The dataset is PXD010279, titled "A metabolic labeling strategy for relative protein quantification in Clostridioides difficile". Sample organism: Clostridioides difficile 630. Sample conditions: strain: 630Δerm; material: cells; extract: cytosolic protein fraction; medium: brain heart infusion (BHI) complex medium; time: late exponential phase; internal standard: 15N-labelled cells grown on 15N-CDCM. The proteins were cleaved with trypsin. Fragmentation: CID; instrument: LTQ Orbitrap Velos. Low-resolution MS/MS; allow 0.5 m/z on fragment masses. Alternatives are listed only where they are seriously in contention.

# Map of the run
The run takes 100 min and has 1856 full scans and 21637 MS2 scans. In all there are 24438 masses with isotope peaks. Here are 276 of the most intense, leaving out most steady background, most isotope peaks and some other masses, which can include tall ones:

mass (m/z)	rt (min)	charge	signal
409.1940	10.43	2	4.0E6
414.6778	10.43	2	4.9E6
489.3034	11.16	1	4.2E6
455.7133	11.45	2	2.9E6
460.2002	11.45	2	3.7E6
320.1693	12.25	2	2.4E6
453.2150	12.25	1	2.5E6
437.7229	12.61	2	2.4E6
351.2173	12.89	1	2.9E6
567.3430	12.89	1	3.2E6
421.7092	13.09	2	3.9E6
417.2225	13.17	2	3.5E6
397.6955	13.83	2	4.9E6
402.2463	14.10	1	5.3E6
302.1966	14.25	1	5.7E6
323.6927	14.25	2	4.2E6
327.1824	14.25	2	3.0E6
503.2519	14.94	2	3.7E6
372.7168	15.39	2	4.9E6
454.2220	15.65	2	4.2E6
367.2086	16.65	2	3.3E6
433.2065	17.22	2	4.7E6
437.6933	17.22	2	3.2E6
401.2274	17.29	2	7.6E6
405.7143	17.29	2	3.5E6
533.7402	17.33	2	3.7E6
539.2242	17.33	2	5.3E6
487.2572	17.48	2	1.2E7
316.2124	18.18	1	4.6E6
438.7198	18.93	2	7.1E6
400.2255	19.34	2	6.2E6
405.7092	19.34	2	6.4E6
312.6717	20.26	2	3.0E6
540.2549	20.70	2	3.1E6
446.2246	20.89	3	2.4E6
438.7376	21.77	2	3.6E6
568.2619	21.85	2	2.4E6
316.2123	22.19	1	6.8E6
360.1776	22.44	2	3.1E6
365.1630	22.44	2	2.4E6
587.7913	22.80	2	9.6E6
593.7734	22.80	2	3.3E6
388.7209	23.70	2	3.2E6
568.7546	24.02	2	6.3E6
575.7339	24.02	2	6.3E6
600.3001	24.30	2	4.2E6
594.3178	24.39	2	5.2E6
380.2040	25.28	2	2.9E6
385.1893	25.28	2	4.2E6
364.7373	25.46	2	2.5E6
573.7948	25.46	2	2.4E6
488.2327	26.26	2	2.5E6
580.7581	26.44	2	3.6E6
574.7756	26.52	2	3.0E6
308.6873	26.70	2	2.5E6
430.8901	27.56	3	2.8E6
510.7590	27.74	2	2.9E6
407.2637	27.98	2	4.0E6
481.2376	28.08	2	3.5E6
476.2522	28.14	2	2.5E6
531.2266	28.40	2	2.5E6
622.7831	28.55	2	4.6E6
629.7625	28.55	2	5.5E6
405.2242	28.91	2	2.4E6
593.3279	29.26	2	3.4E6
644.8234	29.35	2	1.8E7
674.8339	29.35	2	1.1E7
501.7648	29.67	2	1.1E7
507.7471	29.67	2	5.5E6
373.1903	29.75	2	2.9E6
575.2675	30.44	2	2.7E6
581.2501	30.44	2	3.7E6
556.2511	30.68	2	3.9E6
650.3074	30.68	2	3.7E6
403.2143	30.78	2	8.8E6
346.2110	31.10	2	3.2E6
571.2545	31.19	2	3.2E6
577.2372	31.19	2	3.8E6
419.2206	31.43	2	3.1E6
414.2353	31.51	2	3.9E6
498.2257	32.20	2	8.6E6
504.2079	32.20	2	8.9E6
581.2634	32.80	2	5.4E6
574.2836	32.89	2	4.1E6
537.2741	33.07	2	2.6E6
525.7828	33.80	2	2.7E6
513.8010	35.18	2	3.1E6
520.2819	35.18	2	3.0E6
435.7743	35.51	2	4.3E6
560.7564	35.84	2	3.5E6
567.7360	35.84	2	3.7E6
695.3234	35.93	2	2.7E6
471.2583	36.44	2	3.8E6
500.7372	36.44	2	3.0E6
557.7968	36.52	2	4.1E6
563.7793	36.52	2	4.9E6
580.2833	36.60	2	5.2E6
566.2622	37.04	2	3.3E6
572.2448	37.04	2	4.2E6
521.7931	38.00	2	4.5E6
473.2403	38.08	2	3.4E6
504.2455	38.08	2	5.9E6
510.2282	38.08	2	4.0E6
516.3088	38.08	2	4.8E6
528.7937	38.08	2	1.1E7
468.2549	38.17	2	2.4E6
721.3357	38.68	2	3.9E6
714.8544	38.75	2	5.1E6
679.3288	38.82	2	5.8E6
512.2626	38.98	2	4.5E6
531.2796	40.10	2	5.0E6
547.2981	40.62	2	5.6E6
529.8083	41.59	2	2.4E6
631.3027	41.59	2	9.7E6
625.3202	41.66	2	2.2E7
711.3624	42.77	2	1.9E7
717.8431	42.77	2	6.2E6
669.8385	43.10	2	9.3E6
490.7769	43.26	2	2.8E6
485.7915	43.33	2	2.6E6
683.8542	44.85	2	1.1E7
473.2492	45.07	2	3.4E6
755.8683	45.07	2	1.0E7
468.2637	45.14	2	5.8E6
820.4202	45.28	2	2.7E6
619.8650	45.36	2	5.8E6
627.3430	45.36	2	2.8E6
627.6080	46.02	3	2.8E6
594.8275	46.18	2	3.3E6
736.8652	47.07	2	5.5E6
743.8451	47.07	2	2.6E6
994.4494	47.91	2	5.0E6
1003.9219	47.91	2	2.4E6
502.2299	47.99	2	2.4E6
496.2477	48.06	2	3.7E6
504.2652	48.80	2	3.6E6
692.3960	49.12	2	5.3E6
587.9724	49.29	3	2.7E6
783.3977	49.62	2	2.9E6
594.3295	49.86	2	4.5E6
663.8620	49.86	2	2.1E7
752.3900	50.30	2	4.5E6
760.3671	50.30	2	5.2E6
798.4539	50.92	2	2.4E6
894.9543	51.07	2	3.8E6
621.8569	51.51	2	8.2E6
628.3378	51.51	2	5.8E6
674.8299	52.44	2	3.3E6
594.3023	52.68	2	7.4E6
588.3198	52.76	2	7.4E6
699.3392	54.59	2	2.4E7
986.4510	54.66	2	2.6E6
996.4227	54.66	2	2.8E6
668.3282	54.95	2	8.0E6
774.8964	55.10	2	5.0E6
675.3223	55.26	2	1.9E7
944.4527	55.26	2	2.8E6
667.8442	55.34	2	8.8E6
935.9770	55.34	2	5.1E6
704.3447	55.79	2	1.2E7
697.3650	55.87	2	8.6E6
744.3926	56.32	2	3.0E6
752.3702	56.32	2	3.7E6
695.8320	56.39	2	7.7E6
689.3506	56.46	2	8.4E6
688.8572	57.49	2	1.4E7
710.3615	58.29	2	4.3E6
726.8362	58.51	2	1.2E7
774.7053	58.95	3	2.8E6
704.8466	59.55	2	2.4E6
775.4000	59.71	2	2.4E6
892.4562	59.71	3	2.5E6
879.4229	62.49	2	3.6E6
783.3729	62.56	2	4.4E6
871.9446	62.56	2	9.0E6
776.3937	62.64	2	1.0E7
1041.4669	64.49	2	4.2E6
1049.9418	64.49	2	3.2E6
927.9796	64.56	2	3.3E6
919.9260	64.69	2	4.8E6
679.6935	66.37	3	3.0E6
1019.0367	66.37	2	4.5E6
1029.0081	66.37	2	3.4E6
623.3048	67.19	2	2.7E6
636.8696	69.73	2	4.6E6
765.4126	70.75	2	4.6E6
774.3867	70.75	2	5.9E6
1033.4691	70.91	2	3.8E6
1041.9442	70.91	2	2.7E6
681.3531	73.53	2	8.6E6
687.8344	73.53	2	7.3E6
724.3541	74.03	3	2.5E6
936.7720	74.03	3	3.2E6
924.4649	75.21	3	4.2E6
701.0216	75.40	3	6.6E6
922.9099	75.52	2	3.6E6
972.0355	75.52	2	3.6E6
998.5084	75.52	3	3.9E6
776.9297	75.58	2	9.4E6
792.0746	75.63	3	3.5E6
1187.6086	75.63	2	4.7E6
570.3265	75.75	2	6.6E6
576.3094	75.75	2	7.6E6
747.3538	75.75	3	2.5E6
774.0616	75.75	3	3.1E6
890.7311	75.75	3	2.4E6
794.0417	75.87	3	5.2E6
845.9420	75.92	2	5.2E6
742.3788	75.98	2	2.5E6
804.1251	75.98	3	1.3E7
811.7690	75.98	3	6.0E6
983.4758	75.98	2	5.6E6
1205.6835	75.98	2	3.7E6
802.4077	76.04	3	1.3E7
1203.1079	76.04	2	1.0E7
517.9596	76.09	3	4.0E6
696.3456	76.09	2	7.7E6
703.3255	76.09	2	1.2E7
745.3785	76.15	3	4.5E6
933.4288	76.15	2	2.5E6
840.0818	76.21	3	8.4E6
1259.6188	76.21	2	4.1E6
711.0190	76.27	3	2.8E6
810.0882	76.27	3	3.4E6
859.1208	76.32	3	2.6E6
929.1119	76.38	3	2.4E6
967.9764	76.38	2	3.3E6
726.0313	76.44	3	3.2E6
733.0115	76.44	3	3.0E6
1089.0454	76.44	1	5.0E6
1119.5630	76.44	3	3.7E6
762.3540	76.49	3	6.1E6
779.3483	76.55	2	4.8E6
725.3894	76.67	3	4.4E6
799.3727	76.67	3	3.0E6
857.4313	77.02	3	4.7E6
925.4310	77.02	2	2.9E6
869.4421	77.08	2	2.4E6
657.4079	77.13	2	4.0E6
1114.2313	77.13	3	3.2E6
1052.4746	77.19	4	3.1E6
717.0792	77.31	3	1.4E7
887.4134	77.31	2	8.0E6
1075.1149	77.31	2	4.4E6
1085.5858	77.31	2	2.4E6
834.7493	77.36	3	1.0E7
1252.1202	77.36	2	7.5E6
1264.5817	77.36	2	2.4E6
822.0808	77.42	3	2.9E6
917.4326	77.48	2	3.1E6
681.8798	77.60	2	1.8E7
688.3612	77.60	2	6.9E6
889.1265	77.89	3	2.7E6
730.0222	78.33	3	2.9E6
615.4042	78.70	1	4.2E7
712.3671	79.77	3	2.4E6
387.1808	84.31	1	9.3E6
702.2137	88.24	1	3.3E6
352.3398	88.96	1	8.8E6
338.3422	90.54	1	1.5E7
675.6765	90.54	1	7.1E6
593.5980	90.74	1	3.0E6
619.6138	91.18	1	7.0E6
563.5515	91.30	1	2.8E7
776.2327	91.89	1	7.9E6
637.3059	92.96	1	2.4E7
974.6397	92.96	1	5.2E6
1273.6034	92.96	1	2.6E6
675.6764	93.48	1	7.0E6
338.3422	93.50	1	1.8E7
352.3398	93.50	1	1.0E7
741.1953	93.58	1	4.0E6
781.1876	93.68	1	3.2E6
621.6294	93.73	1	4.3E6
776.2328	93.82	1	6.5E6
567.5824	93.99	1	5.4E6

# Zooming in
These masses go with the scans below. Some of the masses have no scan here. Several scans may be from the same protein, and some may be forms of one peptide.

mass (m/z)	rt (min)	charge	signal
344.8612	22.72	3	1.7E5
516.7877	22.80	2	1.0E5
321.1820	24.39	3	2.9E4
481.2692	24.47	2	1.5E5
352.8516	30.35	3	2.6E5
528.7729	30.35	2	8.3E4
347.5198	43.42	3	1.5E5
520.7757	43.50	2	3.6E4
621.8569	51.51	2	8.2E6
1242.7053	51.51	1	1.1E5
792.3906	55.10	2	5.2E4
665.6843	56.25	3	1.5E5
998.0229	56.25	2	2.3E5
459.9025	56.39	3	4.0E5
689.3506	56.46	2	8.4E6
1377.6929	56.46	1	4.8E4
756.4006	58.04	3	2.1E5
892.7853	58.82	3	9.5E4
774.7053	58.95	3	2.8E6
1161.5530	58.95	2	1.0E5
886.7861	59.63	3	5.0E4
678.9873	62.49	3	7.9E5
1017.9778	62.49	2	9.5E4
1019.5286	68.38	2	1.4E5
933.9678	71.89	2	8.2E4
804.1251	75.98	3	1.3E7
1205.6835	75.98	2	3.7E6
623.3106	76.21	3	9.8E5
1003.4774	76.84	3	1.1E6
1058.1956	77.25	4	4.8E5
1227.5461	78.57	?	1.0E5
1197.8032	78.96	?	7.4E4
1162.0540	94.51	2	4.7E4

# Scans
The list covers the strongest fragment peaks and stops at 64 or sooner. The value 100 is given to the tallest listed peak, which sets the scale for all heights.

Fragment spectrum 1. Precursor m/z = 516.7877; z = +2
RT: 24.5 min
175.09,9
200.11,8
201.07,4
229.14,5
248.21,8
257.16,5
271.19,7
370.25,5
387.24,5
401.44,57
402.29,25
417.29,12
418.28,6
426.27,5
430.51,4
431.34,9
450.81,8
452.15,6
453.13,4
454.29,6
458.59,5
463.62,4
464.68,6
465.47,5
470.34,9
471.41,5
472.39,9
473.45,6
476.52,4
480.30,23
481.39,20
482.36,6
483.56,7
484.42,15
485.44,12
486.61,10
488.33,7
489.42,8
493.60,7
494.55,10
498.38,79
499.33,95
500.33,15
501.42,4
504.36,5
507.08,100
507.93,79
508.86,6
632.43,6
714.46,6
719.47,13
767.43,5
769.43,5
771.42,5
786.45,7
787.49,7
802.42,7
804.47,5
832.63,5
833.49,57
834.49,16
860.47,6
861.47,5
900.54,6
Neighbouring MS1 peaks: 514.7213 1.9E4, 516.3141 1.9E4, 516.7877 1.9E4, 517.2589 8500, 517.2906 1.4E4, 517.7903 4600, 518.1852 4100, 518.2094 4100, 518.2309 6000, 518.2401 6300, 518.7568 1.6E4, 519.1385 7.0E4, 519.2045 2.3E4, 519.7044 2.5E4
Candidate sequences:
* AKNSTIEAAK (99%)
Ion assignments:
* 632.43 = y6
* 719.47 = y7
* 833.49 = y8
* 417.29 = y8^2
* 401.44 = b4
* 271.19 = y3-18
* 472.39 = y9-18^2
* 484.42 = b5-18
* 834.49 = y8+i

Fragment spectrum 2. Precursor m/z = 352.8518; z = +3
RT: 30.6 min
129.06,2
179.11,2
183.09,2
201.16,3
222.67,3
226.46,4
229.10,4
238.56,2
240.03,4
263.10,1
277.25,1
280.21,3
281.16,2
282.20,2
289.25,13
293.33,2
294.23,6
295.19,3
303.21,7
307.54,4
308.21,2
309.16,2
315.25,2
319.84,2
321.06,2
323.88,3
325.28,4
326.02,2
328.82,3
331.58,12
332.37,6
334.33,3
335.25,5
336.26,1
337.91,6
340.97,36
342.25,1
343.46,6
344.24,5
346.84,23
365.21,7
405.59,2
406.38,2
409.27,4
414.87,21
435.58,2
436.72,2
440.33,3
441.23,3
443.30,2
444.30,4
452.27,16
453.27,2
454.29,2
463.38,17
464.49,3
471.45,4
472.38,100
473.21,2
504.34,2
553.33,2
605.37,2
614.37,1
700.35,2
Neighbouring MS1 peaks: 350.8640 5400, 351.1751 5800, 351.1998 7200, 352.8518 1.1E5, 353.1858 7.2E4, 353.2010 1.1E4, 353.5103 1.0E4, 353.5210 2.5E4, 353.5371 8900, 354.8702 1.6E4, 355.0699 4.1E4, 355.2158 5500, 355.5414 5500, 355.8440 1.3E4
Candidate sequences:
* LDKFTSAM[+15.9949]K (99%)
Ion assignments:
* 365.21 = y3
* 452.27 = y4
* 700.35 = y6
* 414.87 = y7^2
* 472.38 = y8^2
* 229.10 = b2
* 605.37 = b5
* 303.21 = b5^2
* 346.84 = b6^2
* 463.38 = y8-18^2
* 201.16 = a2
* 453.27 = y4+i

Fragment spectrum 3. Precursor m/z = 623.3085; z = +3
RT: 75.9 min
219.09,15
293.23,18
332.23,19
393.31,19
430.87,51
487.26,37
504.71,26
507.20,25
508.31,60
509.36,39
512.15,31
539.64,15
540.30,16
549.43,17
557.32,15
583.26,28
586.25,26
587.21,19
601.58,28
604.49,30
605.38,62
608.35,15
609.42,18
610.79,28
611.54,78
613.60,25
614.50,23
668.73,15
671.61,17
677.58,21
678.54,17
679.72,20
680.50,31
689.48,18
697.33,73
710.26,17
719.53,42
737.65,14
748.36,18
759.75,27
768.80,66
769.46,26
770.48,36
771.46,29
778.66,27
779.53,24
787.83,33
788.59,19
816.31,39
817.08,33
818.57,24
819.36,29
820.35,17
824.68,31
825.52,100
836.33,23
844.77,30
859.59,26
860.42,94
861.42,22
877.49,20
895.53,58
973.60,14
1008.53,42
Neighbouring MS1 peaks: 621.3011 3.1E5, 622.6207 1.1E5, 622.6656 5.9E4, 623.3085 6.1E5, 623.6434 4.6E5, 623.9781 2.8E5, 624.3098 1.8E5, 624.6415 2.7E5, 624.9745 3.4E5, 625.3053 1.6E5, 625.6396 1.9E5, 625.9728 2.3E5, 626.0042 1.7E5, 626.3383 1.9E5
Candidate sequences:
* AFIVTDTFLYNN[+0.9840]GYTK (95%)
Ion assignments:
* 583.26 = y5
* 697.33 = y6
* 860.42 = y7
* 430.87 = y7^2
* 973.60 = y8
* 487.26 = y8^2
* 611.54 = y10^2
* 668.73 = y11^2
* 719.53 = y12^2
* 768.80 = y13^2
* 825.52 = y14^2
* 219.09 = b2
* 332.23 = b3
* 748.36 = b7
* 895.53 = b8
* 1008.53 = b9
* 504.71 = b9^2
* 586.25 = b10^2
* 877.49 = b8-18

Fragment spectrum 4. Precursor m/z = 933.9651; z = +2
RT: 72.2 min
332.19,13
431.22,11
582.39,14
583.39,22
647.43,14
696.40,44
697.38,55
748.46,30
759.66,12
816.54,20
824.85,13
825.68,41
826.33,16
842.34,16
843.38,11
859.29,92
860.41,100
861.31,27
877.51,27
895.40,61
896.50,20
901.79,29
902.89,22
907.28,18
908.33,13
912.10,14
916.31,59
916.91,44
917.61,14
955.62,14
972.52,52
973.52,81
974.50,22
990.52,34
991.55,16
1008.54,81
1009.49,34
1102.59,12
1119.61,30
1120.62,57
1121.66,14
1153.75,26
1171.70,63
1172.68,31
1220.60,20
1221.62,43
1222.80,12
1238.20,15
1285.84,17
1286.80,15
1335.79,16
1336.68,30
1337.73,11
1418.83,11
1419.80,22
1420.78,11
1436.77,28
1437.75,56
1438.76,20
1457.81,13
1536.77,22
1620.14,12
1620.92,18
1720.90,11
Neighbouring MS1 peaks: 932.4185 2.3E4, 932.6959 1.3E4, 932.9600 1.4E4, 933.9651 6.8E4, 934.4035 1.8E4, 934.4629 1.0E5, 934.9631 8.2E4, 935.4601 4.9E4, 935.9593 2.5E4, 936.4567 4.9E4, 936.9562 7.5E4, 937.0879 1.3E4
Relative to scan 3, the neutral mass is about 0.99 Da lighter. Shared peaks include scan 3's b3, b7, b8 and b9.
Candidate sequences:
* AFIVTDTFLYNNGYTK (99%)
Ion assignments:
* 582.39 = y5
* 696.40 = y6
* 859.29 = y7
* 972.52 = y8
* 1119.61 = y9
* 1220.60 = y10
* 1335.79 = y11
* 1436.77 = y12
* 332.19 = b3
* 431.22 = b4
* 647.43 = b6
* 748.46 = b7
* 895.40 = b8
* 1008.54 = b9
* 1171.70 = b10
* 1285.84 = b11
* 1720.90 = b15
* 842.34 = y7-17
* 1102.59 = y9-17
* 877.51 = b8-18
* 990.52 = b9-18
* 896.50 = b8+i
* 991.55 = b9-18+i
* 1009.49 = b9+i
* 1172.68 = b10+i
* 1286.80 = b11+i

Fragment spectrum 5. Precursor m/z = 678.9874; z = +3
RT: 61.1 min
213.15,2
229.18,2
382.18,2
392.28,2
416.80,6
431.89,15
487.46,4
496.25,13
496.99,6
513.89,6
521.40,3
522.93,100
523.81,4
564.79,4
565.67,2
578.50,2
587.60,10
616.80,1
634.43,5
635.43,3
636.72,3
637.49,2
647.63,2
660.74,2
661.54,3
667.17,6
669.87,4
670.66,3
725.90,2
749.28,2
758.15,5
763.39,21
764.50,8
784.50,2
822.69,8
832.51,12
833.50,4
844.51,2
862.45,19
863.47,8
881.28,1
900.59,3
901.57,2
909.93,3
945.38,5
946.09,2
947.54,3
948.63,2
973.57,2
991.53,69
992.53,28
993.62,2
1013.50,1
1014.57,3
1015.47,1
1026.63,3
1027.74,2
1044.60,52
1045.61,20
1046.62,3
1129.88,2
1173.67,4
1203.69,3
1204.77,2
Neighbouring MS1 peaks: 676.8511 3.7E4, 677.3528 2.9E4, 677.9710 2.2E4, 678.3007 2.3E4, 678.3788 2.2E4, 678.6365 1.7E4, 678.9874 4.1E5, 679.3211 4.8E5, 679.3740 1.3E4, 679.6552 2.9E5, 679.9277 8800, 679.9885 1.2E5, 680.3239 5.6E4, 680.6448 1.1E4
Candidate sequences:
* HTTFFEVEPDPTLEC[+71.0371]AK (99%)
Ion assignments:
* 392.28 = y3
* 521.40 = y4
* 832.51 = y7
* 416.80 = y7^2
* 947.54 = y8
* 1044.60 = y9
* 522.93 = y9^2
* 1173.67 = y10
* 587.60 = y10^2
* 763.39 = b6
* 862.45 = b7
* 431.89 = b7^2
* 991.53 = b8
* 496.25 = b8^2
* 1203.69 = b10
* 758.15 = b13^2
* 822.69 = b14^2
* 513.89 = y9-18^2
* 844.51 = b7-18
* 900.59 = b15-18^2
* 764.50 = b6+i
* 833.50 = y7+i
* 863.47 = b7+i
* 948.63 = y8+i
* 992.53 = b8+i
* 1045.61 = y9+i
* 1204.77 = b10+i

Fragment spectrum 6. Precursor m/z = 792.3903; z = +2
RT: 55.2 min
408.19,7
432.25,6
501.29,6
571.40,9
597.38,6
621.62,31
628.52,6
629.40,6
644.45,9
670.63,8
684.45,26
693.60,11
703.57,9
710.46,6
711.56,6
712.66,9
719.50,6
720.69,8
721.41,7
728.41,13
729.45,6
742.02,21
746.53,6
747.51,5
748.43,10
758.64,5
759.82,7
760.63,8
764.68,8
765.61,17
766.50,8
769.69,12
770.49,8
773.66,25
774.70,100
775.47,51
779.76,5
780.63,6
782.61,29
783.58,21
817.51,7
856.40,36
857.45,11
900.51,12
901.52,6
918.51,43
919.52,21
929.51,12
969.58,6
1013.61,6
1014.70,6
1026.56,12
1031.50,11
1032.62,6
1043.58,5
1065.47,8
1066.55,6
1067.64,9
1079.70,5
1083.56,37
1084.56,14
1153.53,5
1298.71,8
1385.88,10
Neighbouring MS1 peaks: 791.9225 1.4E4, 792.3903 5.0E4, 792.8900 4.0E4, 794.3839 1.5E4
Candidate sequences:
* TPSSQGGIGDLYNFK (99%)
Ion assignments:
* 408.19 = y3
* 571.40 = y4
* 684.45 = y5
* 856.40 = y7
* 969.58 = y8
* 1026.56 = y9
* 1083.56 = y10
* 1298.71 = y12
* 1385.88 = y13
* 693.60 = y13^2
* 742.02 = y14^2
* 501.29 = b5
* 728.41 = b8
* 900.51 = b10
* 1013.61 = b11
* 710.46 = b8-18
* 729.45 = b8+i
* 857.45 = y7+i
* 901.52 = b10+i
* 1084.56 = y10+i

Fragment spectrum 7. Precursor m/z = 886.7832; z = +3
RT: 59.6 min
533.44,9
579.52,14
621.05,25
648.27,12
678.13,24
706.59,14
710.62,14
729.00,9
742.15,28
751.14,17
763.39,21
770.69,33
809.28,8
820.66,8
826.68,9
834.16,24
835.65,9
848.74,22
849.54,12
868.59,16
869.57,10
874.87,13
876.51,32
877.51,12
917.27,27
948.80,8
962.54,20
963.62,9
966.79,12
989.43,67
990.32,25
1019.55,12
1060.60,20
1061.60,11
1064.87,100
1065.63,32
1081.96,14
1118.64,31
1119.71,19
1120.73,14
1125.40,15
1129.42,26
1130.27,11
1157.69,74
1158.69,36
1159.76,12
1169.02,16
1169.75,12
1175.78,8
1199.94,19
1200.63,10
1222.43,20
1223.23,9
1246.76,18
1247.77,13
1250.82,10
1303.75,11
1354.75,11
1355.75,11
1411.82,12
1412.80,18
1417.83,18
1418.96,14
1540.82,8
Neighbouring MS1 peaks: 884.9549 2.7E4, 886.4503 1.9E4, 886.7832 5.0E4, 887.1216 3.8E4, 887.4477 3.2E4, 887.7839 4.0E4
Candidate sequences:
* SAYSSGKPAIGVGAGN[-17.0265]TPAIIDDSADIK (70%)
Ion assignments:
* 533.44 = y5
* 648.27 = y6
* 763.39 = y7
* 876.51 = y8
* 1060.60 = y10
* 1157.69 = y11
* 1355.75 = y13
* 1412.80 = y14
* 1540.82 = y16
* 770.69 = y16^2
* 820.66 = y17^2
* 1250.82 = y26^2
* 962.54 = b10
* 1019.55 = b11
* 1118.64 = b12
* 1175.78 = b13
* 1246.76 = b14
* 1303.75 = b15
* 835.65 = b19^2
* 948.80 = b21^2
* 579.52 = y11^2 or b13-18^2
* 989.43 = y9 or y21^2
* 877.51 = y8+i
* 963.62 = b10+i
* 1061.60 = y10+i
* 1119.71 = b12+i
* 1158.69 = y11+i
* 1247.77 = b14+i

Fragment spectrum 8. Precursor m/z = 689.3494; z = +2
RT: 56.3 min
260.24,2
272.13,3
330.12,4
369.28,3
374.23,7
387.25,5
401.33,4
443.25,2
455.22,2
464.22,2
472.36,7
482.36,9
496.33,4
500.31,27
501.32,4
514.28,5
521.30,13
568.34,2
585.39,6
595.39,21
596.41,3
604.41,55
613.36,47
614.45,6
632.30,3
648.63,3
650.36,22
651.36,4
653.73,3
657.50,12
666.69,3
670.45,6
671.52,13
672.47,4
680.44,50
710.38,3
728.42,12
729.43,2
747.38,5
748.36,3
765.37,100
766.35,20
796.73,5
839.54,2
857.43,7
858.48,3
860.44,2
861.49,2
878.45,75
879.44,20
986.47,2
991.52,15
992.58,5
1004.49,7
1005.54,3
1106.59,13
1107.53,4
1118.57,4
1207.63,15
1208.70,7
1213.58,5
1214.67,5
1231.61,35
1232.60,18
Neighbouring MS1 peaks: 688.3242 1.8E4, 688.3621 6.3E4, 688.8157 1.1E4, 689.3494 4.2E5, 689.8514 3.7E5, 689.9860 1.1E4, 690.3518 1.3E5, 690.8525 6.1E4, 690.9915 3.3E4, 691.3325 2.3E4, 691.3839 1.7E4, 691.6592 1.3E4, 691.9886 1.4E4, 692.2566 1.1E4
Candidate sequences:
* AVTDLLDEM[+15.9949]NIK (99%)
Ion assignments:
* 260.24 = y2
* 374.23 = y3
* 521.30 = y4
* 650.36 = y5
* 765.37 = y6
* 878.45 = y7
* 991.52 = y8
* 496.33 = y8^2
* 1106.59 = y9
* 1207.63 = y10
* 604.41 = y10^2
* 272.13 = b3
* 387.25 = b4
* 500.31 = b5
* 613.36 = b6
* 728.42 = b7
* 857.43 = b8
* 1004.49 = b9
* 1118.57 = b10
* 1231.61 = b11
* 632.30 = y5-18
* 747.38 = y6-18
* 860.44 = y7-18
* 369.28 = b4-18
* 482.36 = b5-18
* 595.39 = b6-18
* 710.38 = b7-18
* 839.54 = b8-18
* 986.47 = b9-18
* 1213.58 = b11-18
* 472.36 = a5
* 585.39 = a6
* 680.44 = precursor-18^2
* 501.32 = b5+i
* 596.41 = b6-18+i
* 614.45 = b6+i
* 651.36 = y5+i
* 729.43 = b7+i
* 766.35 = y6+i
* 858.48 = b8+i
* 879.44 = y7+i
* 992.58 = y8+i
* 1005.54 = b9+i
* 1107.53 = y9+i
* 1208.70 = y10+i
* 1232.60 = b11+i

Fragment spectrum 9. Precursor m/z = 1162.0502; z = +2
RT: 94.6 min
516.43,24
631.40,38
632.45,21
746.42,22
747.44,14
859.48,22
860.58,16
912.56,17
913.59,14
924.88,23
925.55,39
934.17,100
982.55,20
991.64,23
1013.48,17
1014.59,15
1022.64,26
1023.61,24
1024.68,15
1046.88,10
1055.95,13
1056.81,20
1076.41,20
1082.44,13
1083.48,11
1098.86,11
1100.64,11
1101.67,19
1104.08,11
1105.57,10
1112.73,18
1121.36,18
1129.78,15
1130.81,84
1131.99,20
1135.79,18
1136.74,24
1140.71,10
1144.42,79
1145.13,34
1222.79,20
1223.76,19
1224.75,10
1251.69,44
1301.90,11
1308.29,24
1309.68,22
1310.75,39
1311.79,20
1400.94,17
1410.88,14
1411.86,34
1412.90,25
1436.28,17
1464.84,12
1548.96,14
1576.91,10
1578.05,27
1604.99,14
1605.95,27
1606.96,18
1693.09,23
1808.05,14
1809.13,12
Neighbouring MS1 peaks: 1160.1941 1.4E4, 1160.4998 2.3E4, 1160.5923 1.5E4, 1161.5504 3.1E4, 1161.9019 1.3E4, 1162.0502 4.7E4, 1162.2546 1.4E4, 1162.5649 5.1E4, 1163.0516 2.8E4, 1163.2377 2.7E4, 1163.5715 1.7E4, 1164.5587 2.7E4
Candidate sequences: no reliable match

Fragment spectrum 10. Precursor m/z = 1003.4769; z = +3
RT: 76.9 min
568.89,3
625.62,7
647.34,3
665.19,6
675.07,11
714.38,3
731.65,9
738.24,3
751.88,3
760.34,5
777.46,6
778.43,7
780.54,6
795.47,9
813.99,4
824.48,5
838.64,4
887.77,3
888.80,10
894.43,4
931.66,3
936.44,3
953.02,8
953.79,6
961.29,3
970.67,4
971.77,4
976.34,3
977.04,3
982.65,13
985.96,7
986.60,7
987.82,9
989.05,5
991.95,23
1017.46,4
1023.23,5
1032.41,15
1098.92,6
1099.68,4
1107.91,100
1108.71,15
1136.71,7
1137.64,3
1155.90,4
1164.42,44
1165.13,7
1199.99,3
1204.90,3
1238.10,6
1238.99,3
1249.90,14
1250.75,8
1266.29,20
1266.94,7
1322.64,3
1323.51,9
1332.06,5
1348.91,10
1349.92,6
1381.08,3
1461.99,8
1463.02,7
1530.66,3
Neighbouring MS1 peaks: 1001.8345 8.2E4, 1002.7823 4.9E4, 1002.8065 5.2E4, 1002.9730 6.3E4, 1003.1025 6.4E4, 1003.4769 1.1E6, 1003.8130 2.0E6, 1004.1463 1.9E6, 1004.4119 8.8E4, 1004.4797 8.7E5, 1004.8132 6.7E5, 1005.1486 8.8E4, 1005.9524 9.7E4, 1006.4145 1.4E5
Candidate sequences:
* TFDNGM[+15.9949]IC[+47.9847]ASEQSVIVLENIYNEVKK (90%)
Ion assignments:
* 780.54 = y6
* 1136.71 = y9
* 568.89 = y9^2
* 1249.90 = y10
* 1348.91 = y11
* 675.07 = y11^2
* 1461.99 = y12
* 731.65 = y12^2
* 888.80 = y15^2
* 953.02 = y16^2
* 1032.41 = y18^2
* 1107.91 = y19^2
* 1164.42 = y20^2
* 1266.29 = y22^2
* 1323.51 = y23^2
* 795.47 = b7
* 1017.46 = b9
* 987.82 = y17-18^2
* 777.46 = b7-18
* 778.43 = b7-17
* 1530.66 = b14-17
* 1137.64 = y9+i
* 1250.75 = y10+i
* 1349.92 = y11+i
* 1463.02 = y12+i

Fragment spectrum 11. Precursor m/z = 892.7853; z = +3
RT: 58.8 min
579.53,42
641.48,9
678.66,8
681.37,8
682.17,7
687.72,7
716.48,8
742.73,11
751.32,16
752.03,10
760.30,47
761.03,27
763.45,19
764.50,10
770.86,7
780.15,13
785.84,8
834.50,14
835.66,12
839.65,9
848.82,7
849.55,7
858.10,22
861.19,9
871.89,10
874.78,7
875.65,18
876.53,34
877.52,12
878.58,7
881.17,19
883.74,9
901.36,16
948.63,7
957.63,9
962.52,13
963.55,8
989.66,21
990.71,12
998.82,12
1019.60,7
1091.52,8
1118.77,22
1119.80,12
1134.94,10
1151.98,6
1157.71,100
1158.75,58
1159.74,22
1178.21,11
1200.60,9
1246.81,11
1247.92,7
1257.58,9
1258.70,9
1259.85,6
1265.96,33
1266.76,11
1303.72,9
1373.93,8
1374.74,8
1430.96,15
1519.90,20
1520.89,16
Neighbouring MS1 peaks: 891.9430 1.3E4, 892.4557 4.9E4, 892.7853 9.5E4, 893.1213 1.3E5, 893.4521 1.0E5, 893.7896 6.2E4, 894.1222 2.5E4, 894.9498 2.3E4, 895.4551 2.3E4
Candidate sequences:
* SAYSSGKPAIGVGAGN[+0.9840]TPAIIDDSADIK (95%)
Ion assignments:
* 763.45 = y7
* 876.53 = y8
* 989.66 = y9
* 1157.71 = y11
* 579.53 = y11^2
* 1373.93 = y13
* 687.72 = y13^2
* 1430.96 = y14
* 780.15 = y16^2
* 858.10 = y18^2
* 998.82 = y21^2
* 1091.52 = y23^2
* 1134.94 = y24^2
* 1178.21 = y25^2
* 785.84 = y25^3
* 681.37 = b7
* 849.55 = b9
* 962.52 = b10
* 1019.60 = b11
* 1118.77 = b12
* 1246.81 = b14
* 1303.72 = b15
* 1519.90 = b17
* 760.30 = b17^2
* 901.36 = b20^2
* 957.63 = b21^2
* 1151.98 = b25^2
* 1265.96 = b27^2
* 948.63 = b21-18^2
* 764.50 = y7+i
* 877.52 = y8+i
* 963.55 = b10+i
* 990.71 = y9+i
* 1119.80 = b12+i
* 1158.75 = y11+i
* 1247.92 = b14+i
* 1374.74 = y13+i
* 1520.89 = b17+i

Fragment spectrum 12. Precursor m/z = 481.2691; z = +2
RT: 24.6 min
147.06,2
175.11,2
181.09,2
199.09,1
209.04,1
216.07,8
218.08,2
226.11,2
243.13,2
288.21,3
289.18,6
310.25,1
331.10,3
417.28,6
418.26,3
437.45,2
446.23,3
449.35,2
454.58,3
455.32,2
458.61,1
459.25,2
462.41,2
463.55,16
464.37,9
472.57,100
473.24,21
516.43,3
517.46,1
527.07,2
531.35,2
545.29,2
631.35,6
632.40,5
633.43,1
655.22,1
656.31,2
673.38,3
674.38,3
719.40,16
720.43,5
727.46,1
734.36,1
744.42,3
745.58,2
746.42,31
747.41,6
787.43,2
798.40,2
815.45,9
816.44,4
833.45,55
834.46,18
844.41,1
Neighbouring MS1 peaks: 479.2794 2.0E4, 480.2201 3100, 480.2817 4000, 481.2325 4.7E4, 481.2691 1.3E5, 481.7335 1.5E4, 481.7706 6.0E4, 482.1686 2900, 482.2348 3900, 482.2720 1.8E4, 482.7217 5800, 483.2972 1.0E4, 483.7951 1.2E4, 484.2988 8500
Compared with scan 1, the neutral mass is about 71.04 Da lighter. The peaks in common include scan 1's y7, y8 and y8^2.
Candidate sequences:
* KNSTIEAAK (99%)
Ion assignments:
* 289.18 = y3
* 531.35 = y5
* 719.40 = y7
* 833.45 = y8
* 417.28 = y8^2
* 673.38 = b6
* 744.42 = b7
* 815.45 = b8
* 226.11 = b2-17
* 516.43 = a5
* 472.57 = precursor-18^2
* 473.24 = precursor-17^2
* 720.43 = y7+i
* 745.58 = b7+i
* 834.46 = y8+i

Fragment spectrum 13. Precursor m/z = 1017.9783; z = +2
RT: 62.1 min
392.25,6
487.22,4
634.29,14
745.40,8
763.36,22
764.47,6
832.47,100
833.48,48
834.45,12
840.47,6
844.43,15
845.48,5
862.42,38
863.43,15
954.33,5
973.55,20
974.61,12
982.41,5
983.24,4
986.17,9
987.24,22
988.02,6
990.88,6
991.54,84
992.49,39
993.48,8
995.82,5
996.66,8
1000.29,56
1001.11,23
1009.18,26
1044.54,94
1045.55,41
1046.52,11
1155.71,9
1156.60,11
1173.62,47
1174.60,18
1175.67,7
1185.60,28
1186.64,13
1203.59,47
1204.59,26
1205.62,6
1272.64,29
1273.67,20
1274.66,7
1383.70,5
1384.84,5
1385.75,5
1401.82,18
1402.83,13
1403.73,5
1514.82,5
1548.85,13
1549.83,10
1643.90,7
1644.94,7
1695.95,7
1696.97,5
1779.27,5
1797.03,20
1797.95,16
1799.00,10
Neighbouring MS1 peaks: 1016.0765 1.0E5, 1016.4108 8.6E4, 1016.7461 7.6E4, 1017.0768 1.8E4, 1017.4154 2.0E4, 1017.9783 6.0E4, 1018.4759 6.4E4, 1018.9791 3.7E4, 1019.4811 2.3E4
The same neutral mass as scan 5, in a different charge state. The peaks in common include scan 5's b6, b7, b8, b10, y3, y7, y9 and y10.
Candidate sequences:
* HTTFFEVEPDPTLEC[+71.0371]AK (99%)
Ion assignments:
* 392.25 = y3
* 832.47 = y7
* 1044.54 = y9
* 1173.62 = y10
* 1272.64 = y11
* 1548.85 = y13
* 1695.95 = y14
* 1797.03 = y15
* 487.22 = b4
* 763.36 = b6
* 862.42 = b7
* 991.54 = b8
* 1203.59 = b10
* 1514.82 = b13
* 1643.90 = b14
* 1156.60 = y10-17
* 745.40 = b6-18
* 844.43 = b7-18
* 973.55 = b8-18
* 1185.60 = b10-18
* 634.29 = y5 or b5
* 1401.82 = y12 or b12
* 1009.18 = precursor-18^2
* 764.47 = b6+i
* 833.48 = y7+i
* 863.43 = b7+i
* 974.61 = b8-18+i
* 992.49 = b8+i
* 1045.55 = y9+i
* 1174.60 = y10+i
* 1186.64 = b10-18+i
* 1204.59 = b10+i
* 1273.67 = y11+i
* 1549.83 = y13+i
* 1644.94 = b14+i
* 1696.97 = y14+i
* 1797.95 = y15+i

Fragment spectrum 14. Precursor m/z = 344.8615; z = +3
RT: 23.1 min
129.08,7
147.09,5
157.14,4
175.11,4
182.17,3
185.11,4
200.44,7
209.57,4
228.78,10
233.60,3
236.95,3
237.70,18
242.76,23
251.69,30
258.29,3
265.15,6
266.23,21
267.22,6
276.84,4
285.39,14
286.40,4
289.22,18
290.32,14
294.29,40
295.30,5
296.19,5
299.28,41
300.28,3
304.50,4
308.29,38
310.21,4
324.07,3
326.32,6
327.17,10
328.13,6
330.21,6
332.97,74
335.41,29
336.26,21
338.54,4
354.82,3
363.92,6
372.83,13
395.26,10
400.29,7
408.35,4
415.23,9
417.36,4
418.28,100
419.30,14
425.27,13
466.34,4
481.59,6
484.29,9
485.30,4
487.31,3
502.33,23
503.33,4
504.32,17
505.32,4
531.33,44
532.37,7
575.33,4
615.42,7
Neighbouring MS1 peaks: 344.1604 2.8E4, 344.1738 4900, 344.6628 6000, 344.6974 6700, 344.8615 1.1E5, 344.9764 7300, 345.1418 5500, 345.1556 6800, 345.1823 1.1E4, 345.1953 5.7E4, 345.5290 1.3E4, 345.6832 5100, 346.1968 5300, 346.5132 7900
Candidate sequences:
* AKNSTIEAAK (99%)
Ion assignments:
* 147.09 = y1
* 289.22 = y3
* 418.28 = y4
* 531.33 = y5
* 266.23 = y5^2
* 502.33 = b5
* 251.69 = b5^2
* 615.42 = b6
* 308.29 = b6^2
* 372.83 = b7^2
* 484.29 = b5-18
* 242.76 = b5-18^2
* 299.28 = b6-18^2
* 419.30 = y4+i
* 485.30 = b5-18+i
* 503.33 = b5+i
* 532.37 = y5+i

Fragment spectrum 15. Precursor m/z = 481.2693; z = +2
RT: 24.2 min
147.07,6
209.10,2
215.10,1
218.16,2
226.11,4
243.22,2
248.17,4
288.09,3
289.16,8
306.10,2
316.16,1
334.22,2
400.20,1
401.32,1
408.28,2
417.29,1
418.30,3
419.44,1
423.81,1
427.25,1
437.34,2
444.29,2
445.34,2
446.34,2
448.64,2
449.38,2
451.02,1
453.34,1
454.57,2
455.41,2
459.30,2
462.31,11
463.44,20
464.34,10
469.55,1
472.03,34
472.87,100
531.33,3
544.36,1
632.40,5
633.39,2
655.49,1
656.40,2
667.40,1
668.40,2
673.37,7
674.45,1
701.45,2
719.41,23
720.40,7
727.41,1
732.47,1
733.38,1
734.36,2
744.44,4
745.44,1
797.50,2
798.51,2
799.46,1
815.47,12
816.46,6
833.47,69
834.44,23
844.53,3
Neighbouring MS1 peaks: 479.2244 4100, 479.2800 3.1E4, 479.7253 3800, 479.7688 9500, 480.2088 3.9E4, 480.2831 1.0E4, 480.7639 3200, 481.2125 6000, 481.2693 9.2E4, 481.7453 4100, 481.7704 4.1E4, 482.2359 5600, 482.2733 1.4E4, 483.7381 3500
Same precursor as scan 12 and at about the same time. Shared peaks include scan 12's b6, b7, b8, y3, y5, y7 and y8.
Candidate sequences:
* KNSTIEAAK (99%)
Ion assignments:
* 147.07 = y1
* 218.16 = y2
* 289.16 = y3
* 418.30 = y4
* 531.33 = y5
* 632.40 = y6
* 719.41 = y7
* 833.47 = y8
* 673.37 = b6
* 744.44 = b7
* 815.47 = b8
* 226.11 = b2-17
* 798.51 = b8-17
* 472.03 = precursor-18^2
* 419.44 = y4+i
* 633.39 = y6+i
* 674.45 = b6+i
* 720.40 = y7+i
* 745.44 = b7+i
* 799.46 = b8-17+i
* 834.44 = y8+i

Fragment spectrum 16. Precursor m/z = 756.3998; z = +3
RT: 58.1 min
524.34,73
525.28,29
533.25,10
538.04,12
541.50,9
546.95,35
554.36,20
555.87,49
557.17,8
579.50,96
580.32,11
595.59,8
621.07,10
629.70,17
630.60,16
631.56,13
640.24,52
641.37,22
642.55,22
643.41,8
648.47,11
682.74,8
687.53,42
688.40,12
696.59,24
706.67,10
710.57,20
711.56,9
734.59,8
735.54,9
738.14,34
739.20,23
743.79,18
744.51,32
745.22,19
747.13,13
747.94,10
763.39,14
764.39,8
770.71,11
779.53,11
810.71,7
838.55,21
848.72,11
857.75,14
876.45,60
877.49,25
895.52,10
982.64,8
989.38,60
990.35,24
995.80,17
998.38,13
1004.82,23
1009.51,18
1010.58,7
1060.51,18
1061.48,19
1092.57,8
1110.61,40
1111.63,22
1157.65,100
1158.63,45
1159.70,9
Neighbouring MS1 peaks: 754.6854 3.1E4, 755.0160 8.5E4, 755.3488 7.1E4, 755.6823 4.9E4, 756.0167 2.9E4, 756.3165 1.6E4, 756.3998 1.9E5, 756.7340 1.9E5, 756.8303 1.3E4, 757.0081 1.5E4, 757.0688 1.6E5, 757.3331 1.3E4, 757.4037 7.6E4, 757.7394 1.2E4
Compared with scan 11, this peptide measures about 409.16 Da lighter. Shared peaks include that scan's y7, y8, y11, y11^2 and y18^2. Moved by the same mass, divided by the ion's charge: scan 11's b17 to 1110.61 (b13 here), b17^2 to 555.87 (b13^2 here), b20^2 to 696.59 (b16^2 here).
Candidate sequences:
* SGKPAIGVGAGNTPAIIDDSADIK (99%)
Ion assignments:
* 533.25 = y5
* 648.47 = y6
* 763.39 = y7
* 876.45 = y8
* 1060.51 = y10
* 1157.65 = y11
* 579.50 = y11^2
* 779.53 = y16^2
* 857.75 = y18^2
* 554.36 = b6
* 838.55 = b10
* 895.52 = b11
* 1009.51 = b12
* 1110.61 = b13
* 555.87 = b13^2
* 640.24 = b15^2
* 696.59 = b16^2
* 810.71 = b18^2
* 1004.82 = b22^2
* 1092.57 = b13-18
* 546.95 = b13-18^2
* 764.39 = y7+i
* 1010.58 = b12+i
* 1111.63 = b13+i
* 1158.63 = y11+i

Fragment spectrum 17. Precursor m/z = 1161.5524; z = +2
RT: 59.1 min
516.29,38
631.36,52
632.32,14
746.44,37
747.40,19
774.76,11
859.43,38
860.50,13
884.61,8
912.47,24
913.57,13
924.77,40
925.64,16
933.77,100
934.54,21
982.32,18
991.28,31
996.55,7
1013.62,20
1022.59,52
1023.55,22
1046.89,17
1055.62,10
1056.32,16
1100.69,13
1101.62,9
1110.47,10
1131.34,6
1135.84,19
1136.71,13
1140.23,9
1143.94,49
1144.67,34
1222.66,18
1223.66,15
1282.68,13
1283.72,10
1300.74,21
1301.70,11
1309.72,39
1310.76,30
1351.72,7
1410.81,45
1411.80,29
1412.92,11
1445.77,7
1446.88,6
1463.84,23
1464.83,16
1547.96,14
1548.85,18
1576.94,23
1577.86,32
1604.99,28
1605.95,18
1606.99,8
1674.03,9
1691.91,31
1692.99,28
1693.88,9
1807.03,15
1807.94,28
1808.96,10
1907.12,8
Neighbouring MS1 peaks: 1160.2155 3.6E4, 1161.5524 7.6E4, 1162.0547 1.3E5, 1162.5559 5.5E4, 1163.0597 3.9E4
Candidate sequences:
* LVEDGGFGHTSSLYIDDVNQR (99%)
Ion assignments:
* 516.29 = y4
* 631.36 = y5
* 746.44 = y6
* 859.43 = y7
* 1022.59 = y8
* 1135.84 = y9
* 1222.66 = y10
* 1309.72 = y11
* 1410.81 = y12
* 1547.96 = y13
* 774.76 = y13^2
* 1604.99 = y14
* 1808.96 = y16
* 933.77 = y17^2
* 991.28 = y18^2
* 1055.62 = y19^2
* 912.47 = b9
* 1013.62 = b10
* 1100.69 = b11
* 1300.74 = b13
* 1463.84 = b14
* 1576.94 = b15
* 1691.91 = b16
* 1807.03 = b17
* 924.77 = y17-18^2
* 996.55 = b10-17
* 1282.68 = b13-18
* 1445.77 = b14-18
* 884.61 = a9
* 1548.85 = a15
* 632.32 = y5+i
* 747.40 = y6+i
* 860.50 = y7+i
* 913.57 = b9+i
* 1023.55 = y8+i
* 1101.62 = b11+i
* 1136.71 = y9+i
* 1223.66 = y10+i
* 1283.72 = b13-18+i
* 1301.70 = b13+i
* 1310.76 = y11+i
* 1411.80 = y12+i
* 1446.88 = b14-18+i
* 1464.83 = b14+i
* 1605.95 = y14+i
* 1692.99 = b16+i

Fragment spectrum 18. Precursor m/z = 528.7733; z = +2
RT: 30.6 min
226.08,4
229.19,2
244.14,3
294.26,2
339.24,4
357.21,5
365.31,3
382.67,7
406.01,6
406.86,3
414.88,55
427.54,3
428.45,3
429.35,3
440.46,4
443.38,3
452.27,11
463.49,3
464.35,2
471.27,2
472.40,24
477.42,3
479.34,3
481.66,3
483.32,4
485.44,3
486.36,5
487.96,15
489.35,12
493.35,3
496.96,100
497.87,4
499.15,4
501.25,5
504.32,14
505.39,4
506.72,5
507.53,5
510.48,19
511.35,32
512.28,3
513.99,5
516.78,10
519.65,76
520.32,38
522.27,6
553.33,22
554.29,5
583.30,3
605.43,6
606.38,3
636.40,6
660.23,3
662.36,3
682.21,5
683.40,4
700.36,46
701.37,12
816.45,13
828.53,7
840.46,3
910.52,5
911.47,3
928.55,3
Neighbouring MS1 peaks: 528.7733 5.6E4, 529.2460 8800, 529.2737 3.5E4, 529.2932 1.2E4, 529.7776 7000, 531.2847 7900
Same neutral mass as scan 2, at another charge and at about the same time. Recurring here: scan 2's b2, b5, y3, y4, y6, y7^2 and y8^2.
Candidate sequences:
* LDKFTSAM[+15.9949]K (99%)
Ion assignments:
* 294.26 = y2
* 365.31 = y3
* 452.27 = y4
* 553.33 = y5
* 700.36 = y6
* 828.53 = y7
* 414.88 = y7^2
* 472.40 = y8^2
* 229.19 = b2
* 357.21 = b3
* 504.32 = b4
* 605.43 = b5
* 910.52 = b8
* 339.24 = b3-18
* 486.36 = b4-18
* 519.65 = precursor-18^2
* 505.39 = b4+i
* 554.29 = y5+i
* 606.38 = b5+i
* 701.37 = y6+i
* 911.47 = b8+i

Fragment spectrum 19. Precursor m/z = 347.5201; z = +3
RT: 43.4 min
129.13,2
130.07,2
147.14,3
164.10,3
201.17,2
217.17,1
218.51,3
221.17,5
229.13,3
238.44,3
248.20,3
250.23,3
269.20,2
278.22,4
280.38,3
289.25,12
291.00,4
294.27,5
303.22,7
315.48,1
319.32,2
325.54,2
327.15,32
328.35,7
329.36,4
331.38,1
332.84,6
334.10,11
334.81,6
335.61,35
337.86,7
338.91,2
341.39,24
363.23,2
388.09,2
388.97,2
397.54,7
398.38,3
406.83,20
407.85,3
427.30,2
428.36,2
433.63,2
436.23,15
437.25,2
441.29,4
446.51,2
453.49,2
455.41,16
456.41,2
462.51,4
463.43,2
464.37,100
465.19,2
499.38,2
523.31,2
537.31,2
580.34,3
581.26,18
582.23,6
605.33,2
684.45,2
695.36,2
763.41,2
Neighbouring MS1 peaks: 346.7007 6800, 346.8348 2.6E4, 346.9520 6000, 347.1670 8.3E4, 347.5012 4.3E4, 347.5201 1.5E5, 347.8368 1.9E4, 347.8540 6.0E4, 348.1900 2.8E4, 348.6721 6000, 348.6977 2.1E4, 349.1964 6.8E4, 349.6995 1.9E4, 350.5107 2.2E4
Against scan 18, this peptide measures about 15.99 Da lighter. Shared peaks include that scan's b2. Moved by the same mass, divided by the ion's charge: scan 18's y2 to 278.22, y4 to 436.23, y5 to 537.31, y6 to 684.45, y7^2 to 406.83.
Candidate sequences:
* LDKFTSAMK (99%)
Ion assignments:
* 147.14 = y1
* 278.22 = y2
* 436.23 = y4
* 537.31 = y5
* 684.45 = y6
* 406.83 = y7^2
* 464.37 = y8^2
* 229.13 = b2
* 303.22 = b5^2
* 129.13 = y1-18
* 455.41 = y8-18^2
* 201.17 = a2
* 334.10 = y6-18^2 or y6-17^2
* 437.25 = y4+i

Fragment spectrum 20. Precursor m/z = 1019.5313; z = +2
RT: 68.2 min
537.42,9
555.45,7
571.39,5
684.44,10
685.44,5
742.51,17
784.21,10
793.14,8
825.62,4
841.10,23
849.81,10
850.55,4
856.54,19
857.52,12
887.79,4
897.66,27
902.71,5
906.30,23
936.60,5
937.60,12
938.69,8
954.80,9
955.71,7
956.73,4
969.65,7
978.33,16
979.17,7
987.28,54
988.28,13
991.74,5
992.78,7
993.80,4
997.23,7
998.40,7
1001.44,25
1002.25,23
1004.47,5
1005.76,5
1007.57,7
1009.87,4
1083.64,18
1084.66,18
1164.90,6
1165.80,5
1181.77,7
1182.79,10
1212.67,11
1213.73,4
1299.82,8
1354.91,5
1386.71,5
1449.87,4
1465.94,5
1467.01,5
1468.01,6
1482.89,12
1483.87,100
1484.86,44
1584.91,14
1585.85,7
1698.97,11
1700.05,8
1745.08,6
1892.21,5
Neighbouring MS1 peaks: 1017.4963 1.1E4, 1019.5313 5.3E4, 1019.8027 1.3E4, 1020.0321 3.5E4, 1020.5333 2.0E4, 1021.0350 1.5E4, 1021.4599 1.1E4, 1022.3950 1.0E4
Compared with scan 6, this peptide measures about 454.28 Da heavier. The peaks in common include scan 6's y4, y5, y7, y8, y10 and y14^2. Moved by the same mass: that scan's b8 to 1182.79 (b12 here), b10 to 1354.91 (b14 here), b11 to 1468.01 (b15 here).
Candidate sequences:
* ILINTPSSQ[+0.9840]GGIGDLYNFK (95%)
Ion assignments:
* 571.39 = y4
* 684.44 = y5
* 856.54 = y7
* 969.65 = y8
* 1083.64 = y10
* 1212.67 = y11
* 1299.82 = y12
* 1386.71 = y13
* 1483.87 = y14
* 742.51 = y14^2
* 1584.91 = y15
* 793.14 = y15^2
* 1698.97 = y16
* 555.45 = b5
* 1182.79 = b12
* 1354.91 = b14
* 1468.01 = b15
* 1745.08 = b17
* 1892.21 = b18
* 1465.94 = y14-18
* 784.21 = y15-18^2
* 841.10 = y16-18^2
* 897.66 = y17-18^2
* 537.42 = b5-18
* 937.60 = b9-18
* 1449.87 = b15-18
* 685.44 = y5+i
* 857.52 = y7+i
* 1213.73 = y11+i
* 1467.01 = y14-18+i
* 1484.86 = y14+i
* 1585.85 = y15+i
* 1700.05 = y16+i

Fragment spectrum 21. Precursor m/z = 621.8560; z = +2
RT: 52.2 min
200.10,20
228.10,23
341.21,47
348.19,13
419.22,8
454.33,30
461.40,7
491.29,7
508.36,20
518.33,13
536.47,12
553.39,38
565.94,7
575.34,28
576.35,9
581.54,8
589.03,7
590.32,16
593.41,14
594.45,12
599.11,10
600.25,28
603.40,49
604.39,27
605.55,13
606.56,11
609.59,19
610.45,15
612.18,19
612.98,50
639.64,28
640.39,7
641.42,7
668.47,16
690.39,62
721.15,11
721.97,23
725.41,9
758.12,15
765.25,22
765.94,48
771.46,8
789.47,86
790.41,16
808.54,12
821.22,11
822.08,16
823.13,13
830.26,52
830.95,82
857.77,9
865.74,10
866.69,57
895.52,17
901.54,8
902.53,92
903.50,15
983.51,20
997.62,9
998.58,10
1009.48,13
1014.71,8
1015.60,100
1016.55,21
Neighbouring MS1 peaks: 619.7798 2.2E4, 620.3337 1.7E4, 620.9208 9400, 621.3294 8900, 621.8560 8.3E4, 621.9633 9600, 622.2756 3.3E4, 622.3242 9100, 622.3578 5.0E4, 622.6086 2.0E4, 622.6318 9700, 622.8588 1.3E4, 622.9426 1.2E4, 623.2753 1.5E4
Candidate sequences:
* NIILVN[+0.9840]GGLNSK (99%)
Ion assignments:
* 348.19 = y3
* 461.40 = y4
* 518.33 = y5
* 575.34 = y6
* 690.39 = y7
* 789.47 = y8
* 902.53 = y9
* 1015.60 = y10
* 508.36 = y10^2
* 228.10 = b2
* 341.21 = b3
* 454.33 = b4
* 553.39 = b5
* 668.47 = b6
* 725.41 = b7
* 895.52 = b9
* 1009.48 = b10
* 771.46 = y8-18
* 997.62 = y10-18
* 998.58 = y10-17
* 200.10 = a2
* 612.98 = precursor-18^2
* 576.35 = y6+i
* 790.41 = y8+i
* 903.50 = y9+i
* 1016.55 = y10+i

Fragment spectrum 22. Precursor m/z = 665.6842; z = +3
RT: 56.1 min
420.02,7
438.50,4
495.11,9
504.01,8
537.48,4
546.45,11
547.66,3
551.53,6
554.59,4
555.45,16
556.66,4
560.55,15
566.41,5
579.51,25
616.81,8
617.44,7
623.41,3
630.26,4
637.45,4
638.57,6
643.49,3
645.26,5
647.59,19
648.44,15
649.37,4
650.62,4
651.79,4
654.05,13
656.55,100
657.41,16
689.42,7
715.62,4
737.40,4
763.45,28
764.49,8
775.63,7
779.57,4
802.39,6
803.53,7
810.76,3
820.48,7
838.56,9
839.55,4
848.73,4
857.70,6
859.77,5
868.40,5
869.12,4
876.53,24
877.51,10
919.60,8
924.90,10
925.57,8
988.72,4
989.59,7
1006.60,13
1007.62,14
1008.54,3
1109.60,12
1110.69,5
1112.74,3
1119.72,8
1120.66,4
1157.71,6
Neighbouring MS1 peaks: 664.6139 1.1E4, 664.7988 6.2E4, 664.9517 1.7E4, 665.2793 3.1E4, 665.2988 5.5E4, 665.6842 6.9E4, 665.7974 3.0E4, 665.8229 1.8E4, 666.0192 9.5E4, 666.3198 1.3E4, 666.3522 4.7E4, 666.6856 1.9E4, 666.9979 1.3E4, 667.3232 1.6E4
Against scan 16, this peptide measures about 272.15 Da lighter. Shared peaks include that scan's y6, y7, y8, y11, y11^2, y16^2 and y18^2. Shifted by that mass, divided by the ion's charge: scan 16's b10 to 566.41 (b7 here), b11 to 623.41 (b8 here), b12 to 737.40 (b9 here), b13 to 838.56 (b10 here), b16^2 to 560.55 (b13^2 here).
Candidate sequences:
* PAIGVGAGNTPAIIDDSADIK (99%)
Ion assignments:
* 648.44 = y6
* 763.45 = y7
* 876.53 = y8
* 989.59 = y9
* 1157.71 = y11
* 579.51 = y11^2
* 715.62 = y14^2
* 779.57 = y16^2
* 857.70 = y18^2
* 438.50 = b5
* 566.41 = b7
* 623.41 = b8
* 737.40 = b9
* 838.56 = b10
* 1006.60 = b12
* 1119.72 = b13
* 560.55 = b13^2
* 924.90 = b20^2
* 649.37 = y6+i
* 764.49 = y7+i
* 839.55 = b10+i
* 877.51 = y8+i
* 1120.66 = b13+i

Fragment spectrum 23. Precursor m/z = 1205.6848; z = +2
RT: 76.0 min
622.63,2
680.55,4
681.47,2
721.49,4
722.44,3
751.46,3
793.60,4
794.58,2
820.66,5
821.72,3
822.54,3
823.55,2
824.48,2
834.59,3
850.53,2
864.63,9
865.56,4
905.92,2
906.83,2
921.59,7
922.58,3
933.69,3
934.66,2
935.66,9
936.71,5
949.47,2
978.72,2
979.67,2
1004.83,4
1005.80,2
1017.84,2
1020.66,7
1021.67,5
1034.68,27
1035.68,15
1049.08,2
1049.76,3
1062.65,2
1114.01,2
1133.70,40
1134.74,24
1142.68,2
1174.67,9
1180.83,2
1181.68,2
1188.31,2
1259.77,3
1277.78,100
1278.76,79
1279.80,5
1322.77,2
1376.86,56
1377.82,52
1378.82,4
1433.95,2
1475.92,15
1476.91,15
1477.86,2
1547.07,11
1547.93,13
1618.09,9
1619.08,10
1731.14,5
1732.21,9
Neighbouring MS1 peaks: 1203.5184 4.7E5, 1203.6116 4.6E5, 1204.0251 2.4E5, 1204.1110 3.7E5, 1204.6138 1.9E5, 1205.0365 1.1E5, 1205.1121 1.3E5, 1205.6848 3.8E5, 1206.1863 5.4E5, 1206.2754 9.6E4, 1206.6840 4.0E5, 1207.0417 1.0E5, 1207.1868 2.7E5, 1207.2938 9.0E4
Candidate sequences:
* IAEPIGVIAAVVPTTNPTSTAIFK (90%)
Ion assignments:
* 978.72 = y9
* 1180.83 = y11
* 1277.78 = y12
* 1376.86 = y13
* 1475.92 = y14
* 1618.09 = y16
* 1731.14 = y17
* 680.55 = b7
* 793.60 = b8
* 935.66 = b10
* 1034.68 = b11
* 1133.70 = b12
* 1062.65 = y10-17
* 1259.77 = y12-18
* 864.63 = y8 or b9
* 1547.07 = b16 or y15
* 681.47 = b7+i
* 794.58 = b8+i
* 936.71 = b10+i
* 979.67 = y9+i
* 1035.68 = b11+i
* 1134.74 = b12+i
* 1181.68 = y11+i
* 1278.76 = y12+i
* 1377.82 = y13+i
* 1476.91 = y14+i
* 1619.08 = y16+i

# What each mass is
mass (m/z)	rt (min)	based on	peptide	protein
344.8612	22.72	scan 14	AKNSTIEAAK	Aldehyde-alcohol dehydrogenase (A0AB74Q8D4)
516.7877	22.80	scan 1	AKNSTIEAAK	Aldehyde-alcohol dehydrogenase (A0AB74Q8D4)
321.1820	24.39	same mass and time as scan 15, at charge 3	KNSTIEAAK	Aldehyde-alcohol dehydrogenase (A0AB74Q8D4)
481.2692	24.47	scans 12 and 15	KNSTIEAAK	Aldehyde-alcohol dehydrogenase (A0AB74Q8D4)
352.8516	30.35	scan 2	LDKFTSAM[+15.9949]K	Aldehyde-alcohol dehydrogenase (A0AB74Q8D4)
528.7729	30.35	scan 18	LDKFTSAM[+15.9949]K	Aldehyde-alcohol dehydrogenase (A0AB74Q8D4)
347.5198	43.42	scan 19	LDKFTSAMK	Aldehyde-alcohol dehydrogenase (A0AB74Q8D4)
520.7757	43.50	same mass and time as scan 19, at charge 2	LDKFTSAMK	Aldehyde-alcohol dehydrogenase (A0AB74Q8D4)
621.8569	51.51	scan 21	NIILVN[+0.9840]GGLNSK	Aldehyde-alcohol dehydrogenase (A0AB74Q8D4)
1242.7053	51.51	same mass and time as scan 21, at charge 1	NIILVN[+0.9840]GGLNSK	Aldehyde-alcohol dehydrogenase (A0AB74Q8D4)
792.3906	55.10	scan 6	TPSSQGGIGDLYNFK	Aldehyde-alcohol dehydrogenase (A0AB74Q8D4)
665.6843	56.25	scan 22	PAIGVGAGNTPAIIDDSADIK	Aldehyde-alcohol dehydrogenase (A0AB74Q8D4)
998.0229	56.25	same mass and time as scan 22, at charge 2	PAIGVGAGNTPAIIDDSADIK	Aldehyde-alcohol dehydrogenase (A0AB74Q8D4)
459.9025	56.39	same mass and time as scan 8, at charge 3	AVTDLLDEM[+15.9949]NIK	Aldehyde-alcohol dehydrogenase (A0AB74Q8D4)
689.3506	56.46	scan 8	AVTDLLDEM[+15.9949]NIK	Aldehyde-alcohol dehydrogenase (A0AB74Q8D4)
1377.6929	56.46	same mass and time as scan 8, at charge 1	AVTDLLDEM[+15.9949]NIK	Aldehyde-alcohol dehydrogenase (A0AB74Q8D4)
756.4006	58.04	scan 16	SGKPAIGVGAGNTPAIIDDSADIK	Aldehyde-alcohol dehydrogenase (A0AB74Q8D4)
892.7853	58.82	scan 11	SAYSSGKPAIGVGAGN[+0.9840]TPAIIDDSADIK	Aldehyde-alcohol dehydrogenase (A0AB74Q8D4)
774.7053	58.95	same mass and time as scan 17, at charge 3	LVEDGGFGHTSSLYIDDVNQR	Aldehyde-alcohol dehydrogenase (A0AB74Q8D4)
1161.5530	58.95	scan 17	LVEDGGFGHTSSLYIDDVNQR	Aldehyde-alcohol dehydrogenase (A0AB74Q8D4)
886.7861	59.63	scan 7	SAYSSGKPAIGVGAGN[-17.0265]TPAIIDDSADIK (uncertain)	Aldehyde-alcohol dehydrogenase (A0AB74Q8D4), if the peptide is right
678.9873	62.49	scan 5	HTTFFEVEPDPTLEC[+71.0371]AK	Aldehyde-alcohol dehydrogenase (A0AB74Q8D4)
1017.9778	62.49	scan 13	HTTFFEVEPDPTLEC[+71.0371]AK	Aldehyde-alcohol dehydrogenase (A0AB74Q8D4)
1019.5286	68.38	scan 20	ILINTPSSQ[+0.9840]GGIGDLYNFK	Aldehyde-alcohol dehydrogenase (A0AB74Q8D4)
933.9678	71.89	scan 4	AFIVTDTFLYNNGYTK	Aldehyde-alcohol dehydrogenase (A0AB74Q8D4)
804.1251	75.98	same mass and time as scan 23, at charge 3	IAEPIGVIAAVVPTTNPTSTAIFK	Aldehyde-alcohol dehydrogenase (A0AB74Q8D4)
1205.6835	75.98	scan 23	IAEPIGVIAAVVPTTNPTSTAIFK	Aldehyde-alcohol dehydrogenase (A0AB74Q8D4)
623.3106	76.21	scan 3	AFIVTDTFLYNN[+0.9840]GYTK	Aldehyde-alcohol dehydrogenase (A0AB74Q8D4)
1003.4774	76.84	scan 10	TFDNGM[+15.9949]IC[+47.9847]ASEQSVIVLENIYNEVKK	Aldehyde-alcohol dehydrogenase (A0AB74Q8D4)
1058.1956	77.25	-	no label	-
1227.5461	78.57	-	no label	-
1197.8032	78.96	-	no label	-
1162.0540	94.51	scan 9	no label	-

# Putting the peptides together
- Scans 1, 2, 3, 4, 5, 6, 8, 10, 11, 12, 13, 14, 15, 16, 17, 18, 19, 20, 21, 22 and 23: 15 peptides of Aldehyde-alcohol dehydrogenase (adhE_1, A0AB74Q8D4). These scans cover residues 122-145, 164-173, 221-248, 259-284, 304-315, 379-399, 402-410, 414-432 and 503-547 of its 884 residues. Scan 7 may belong here too.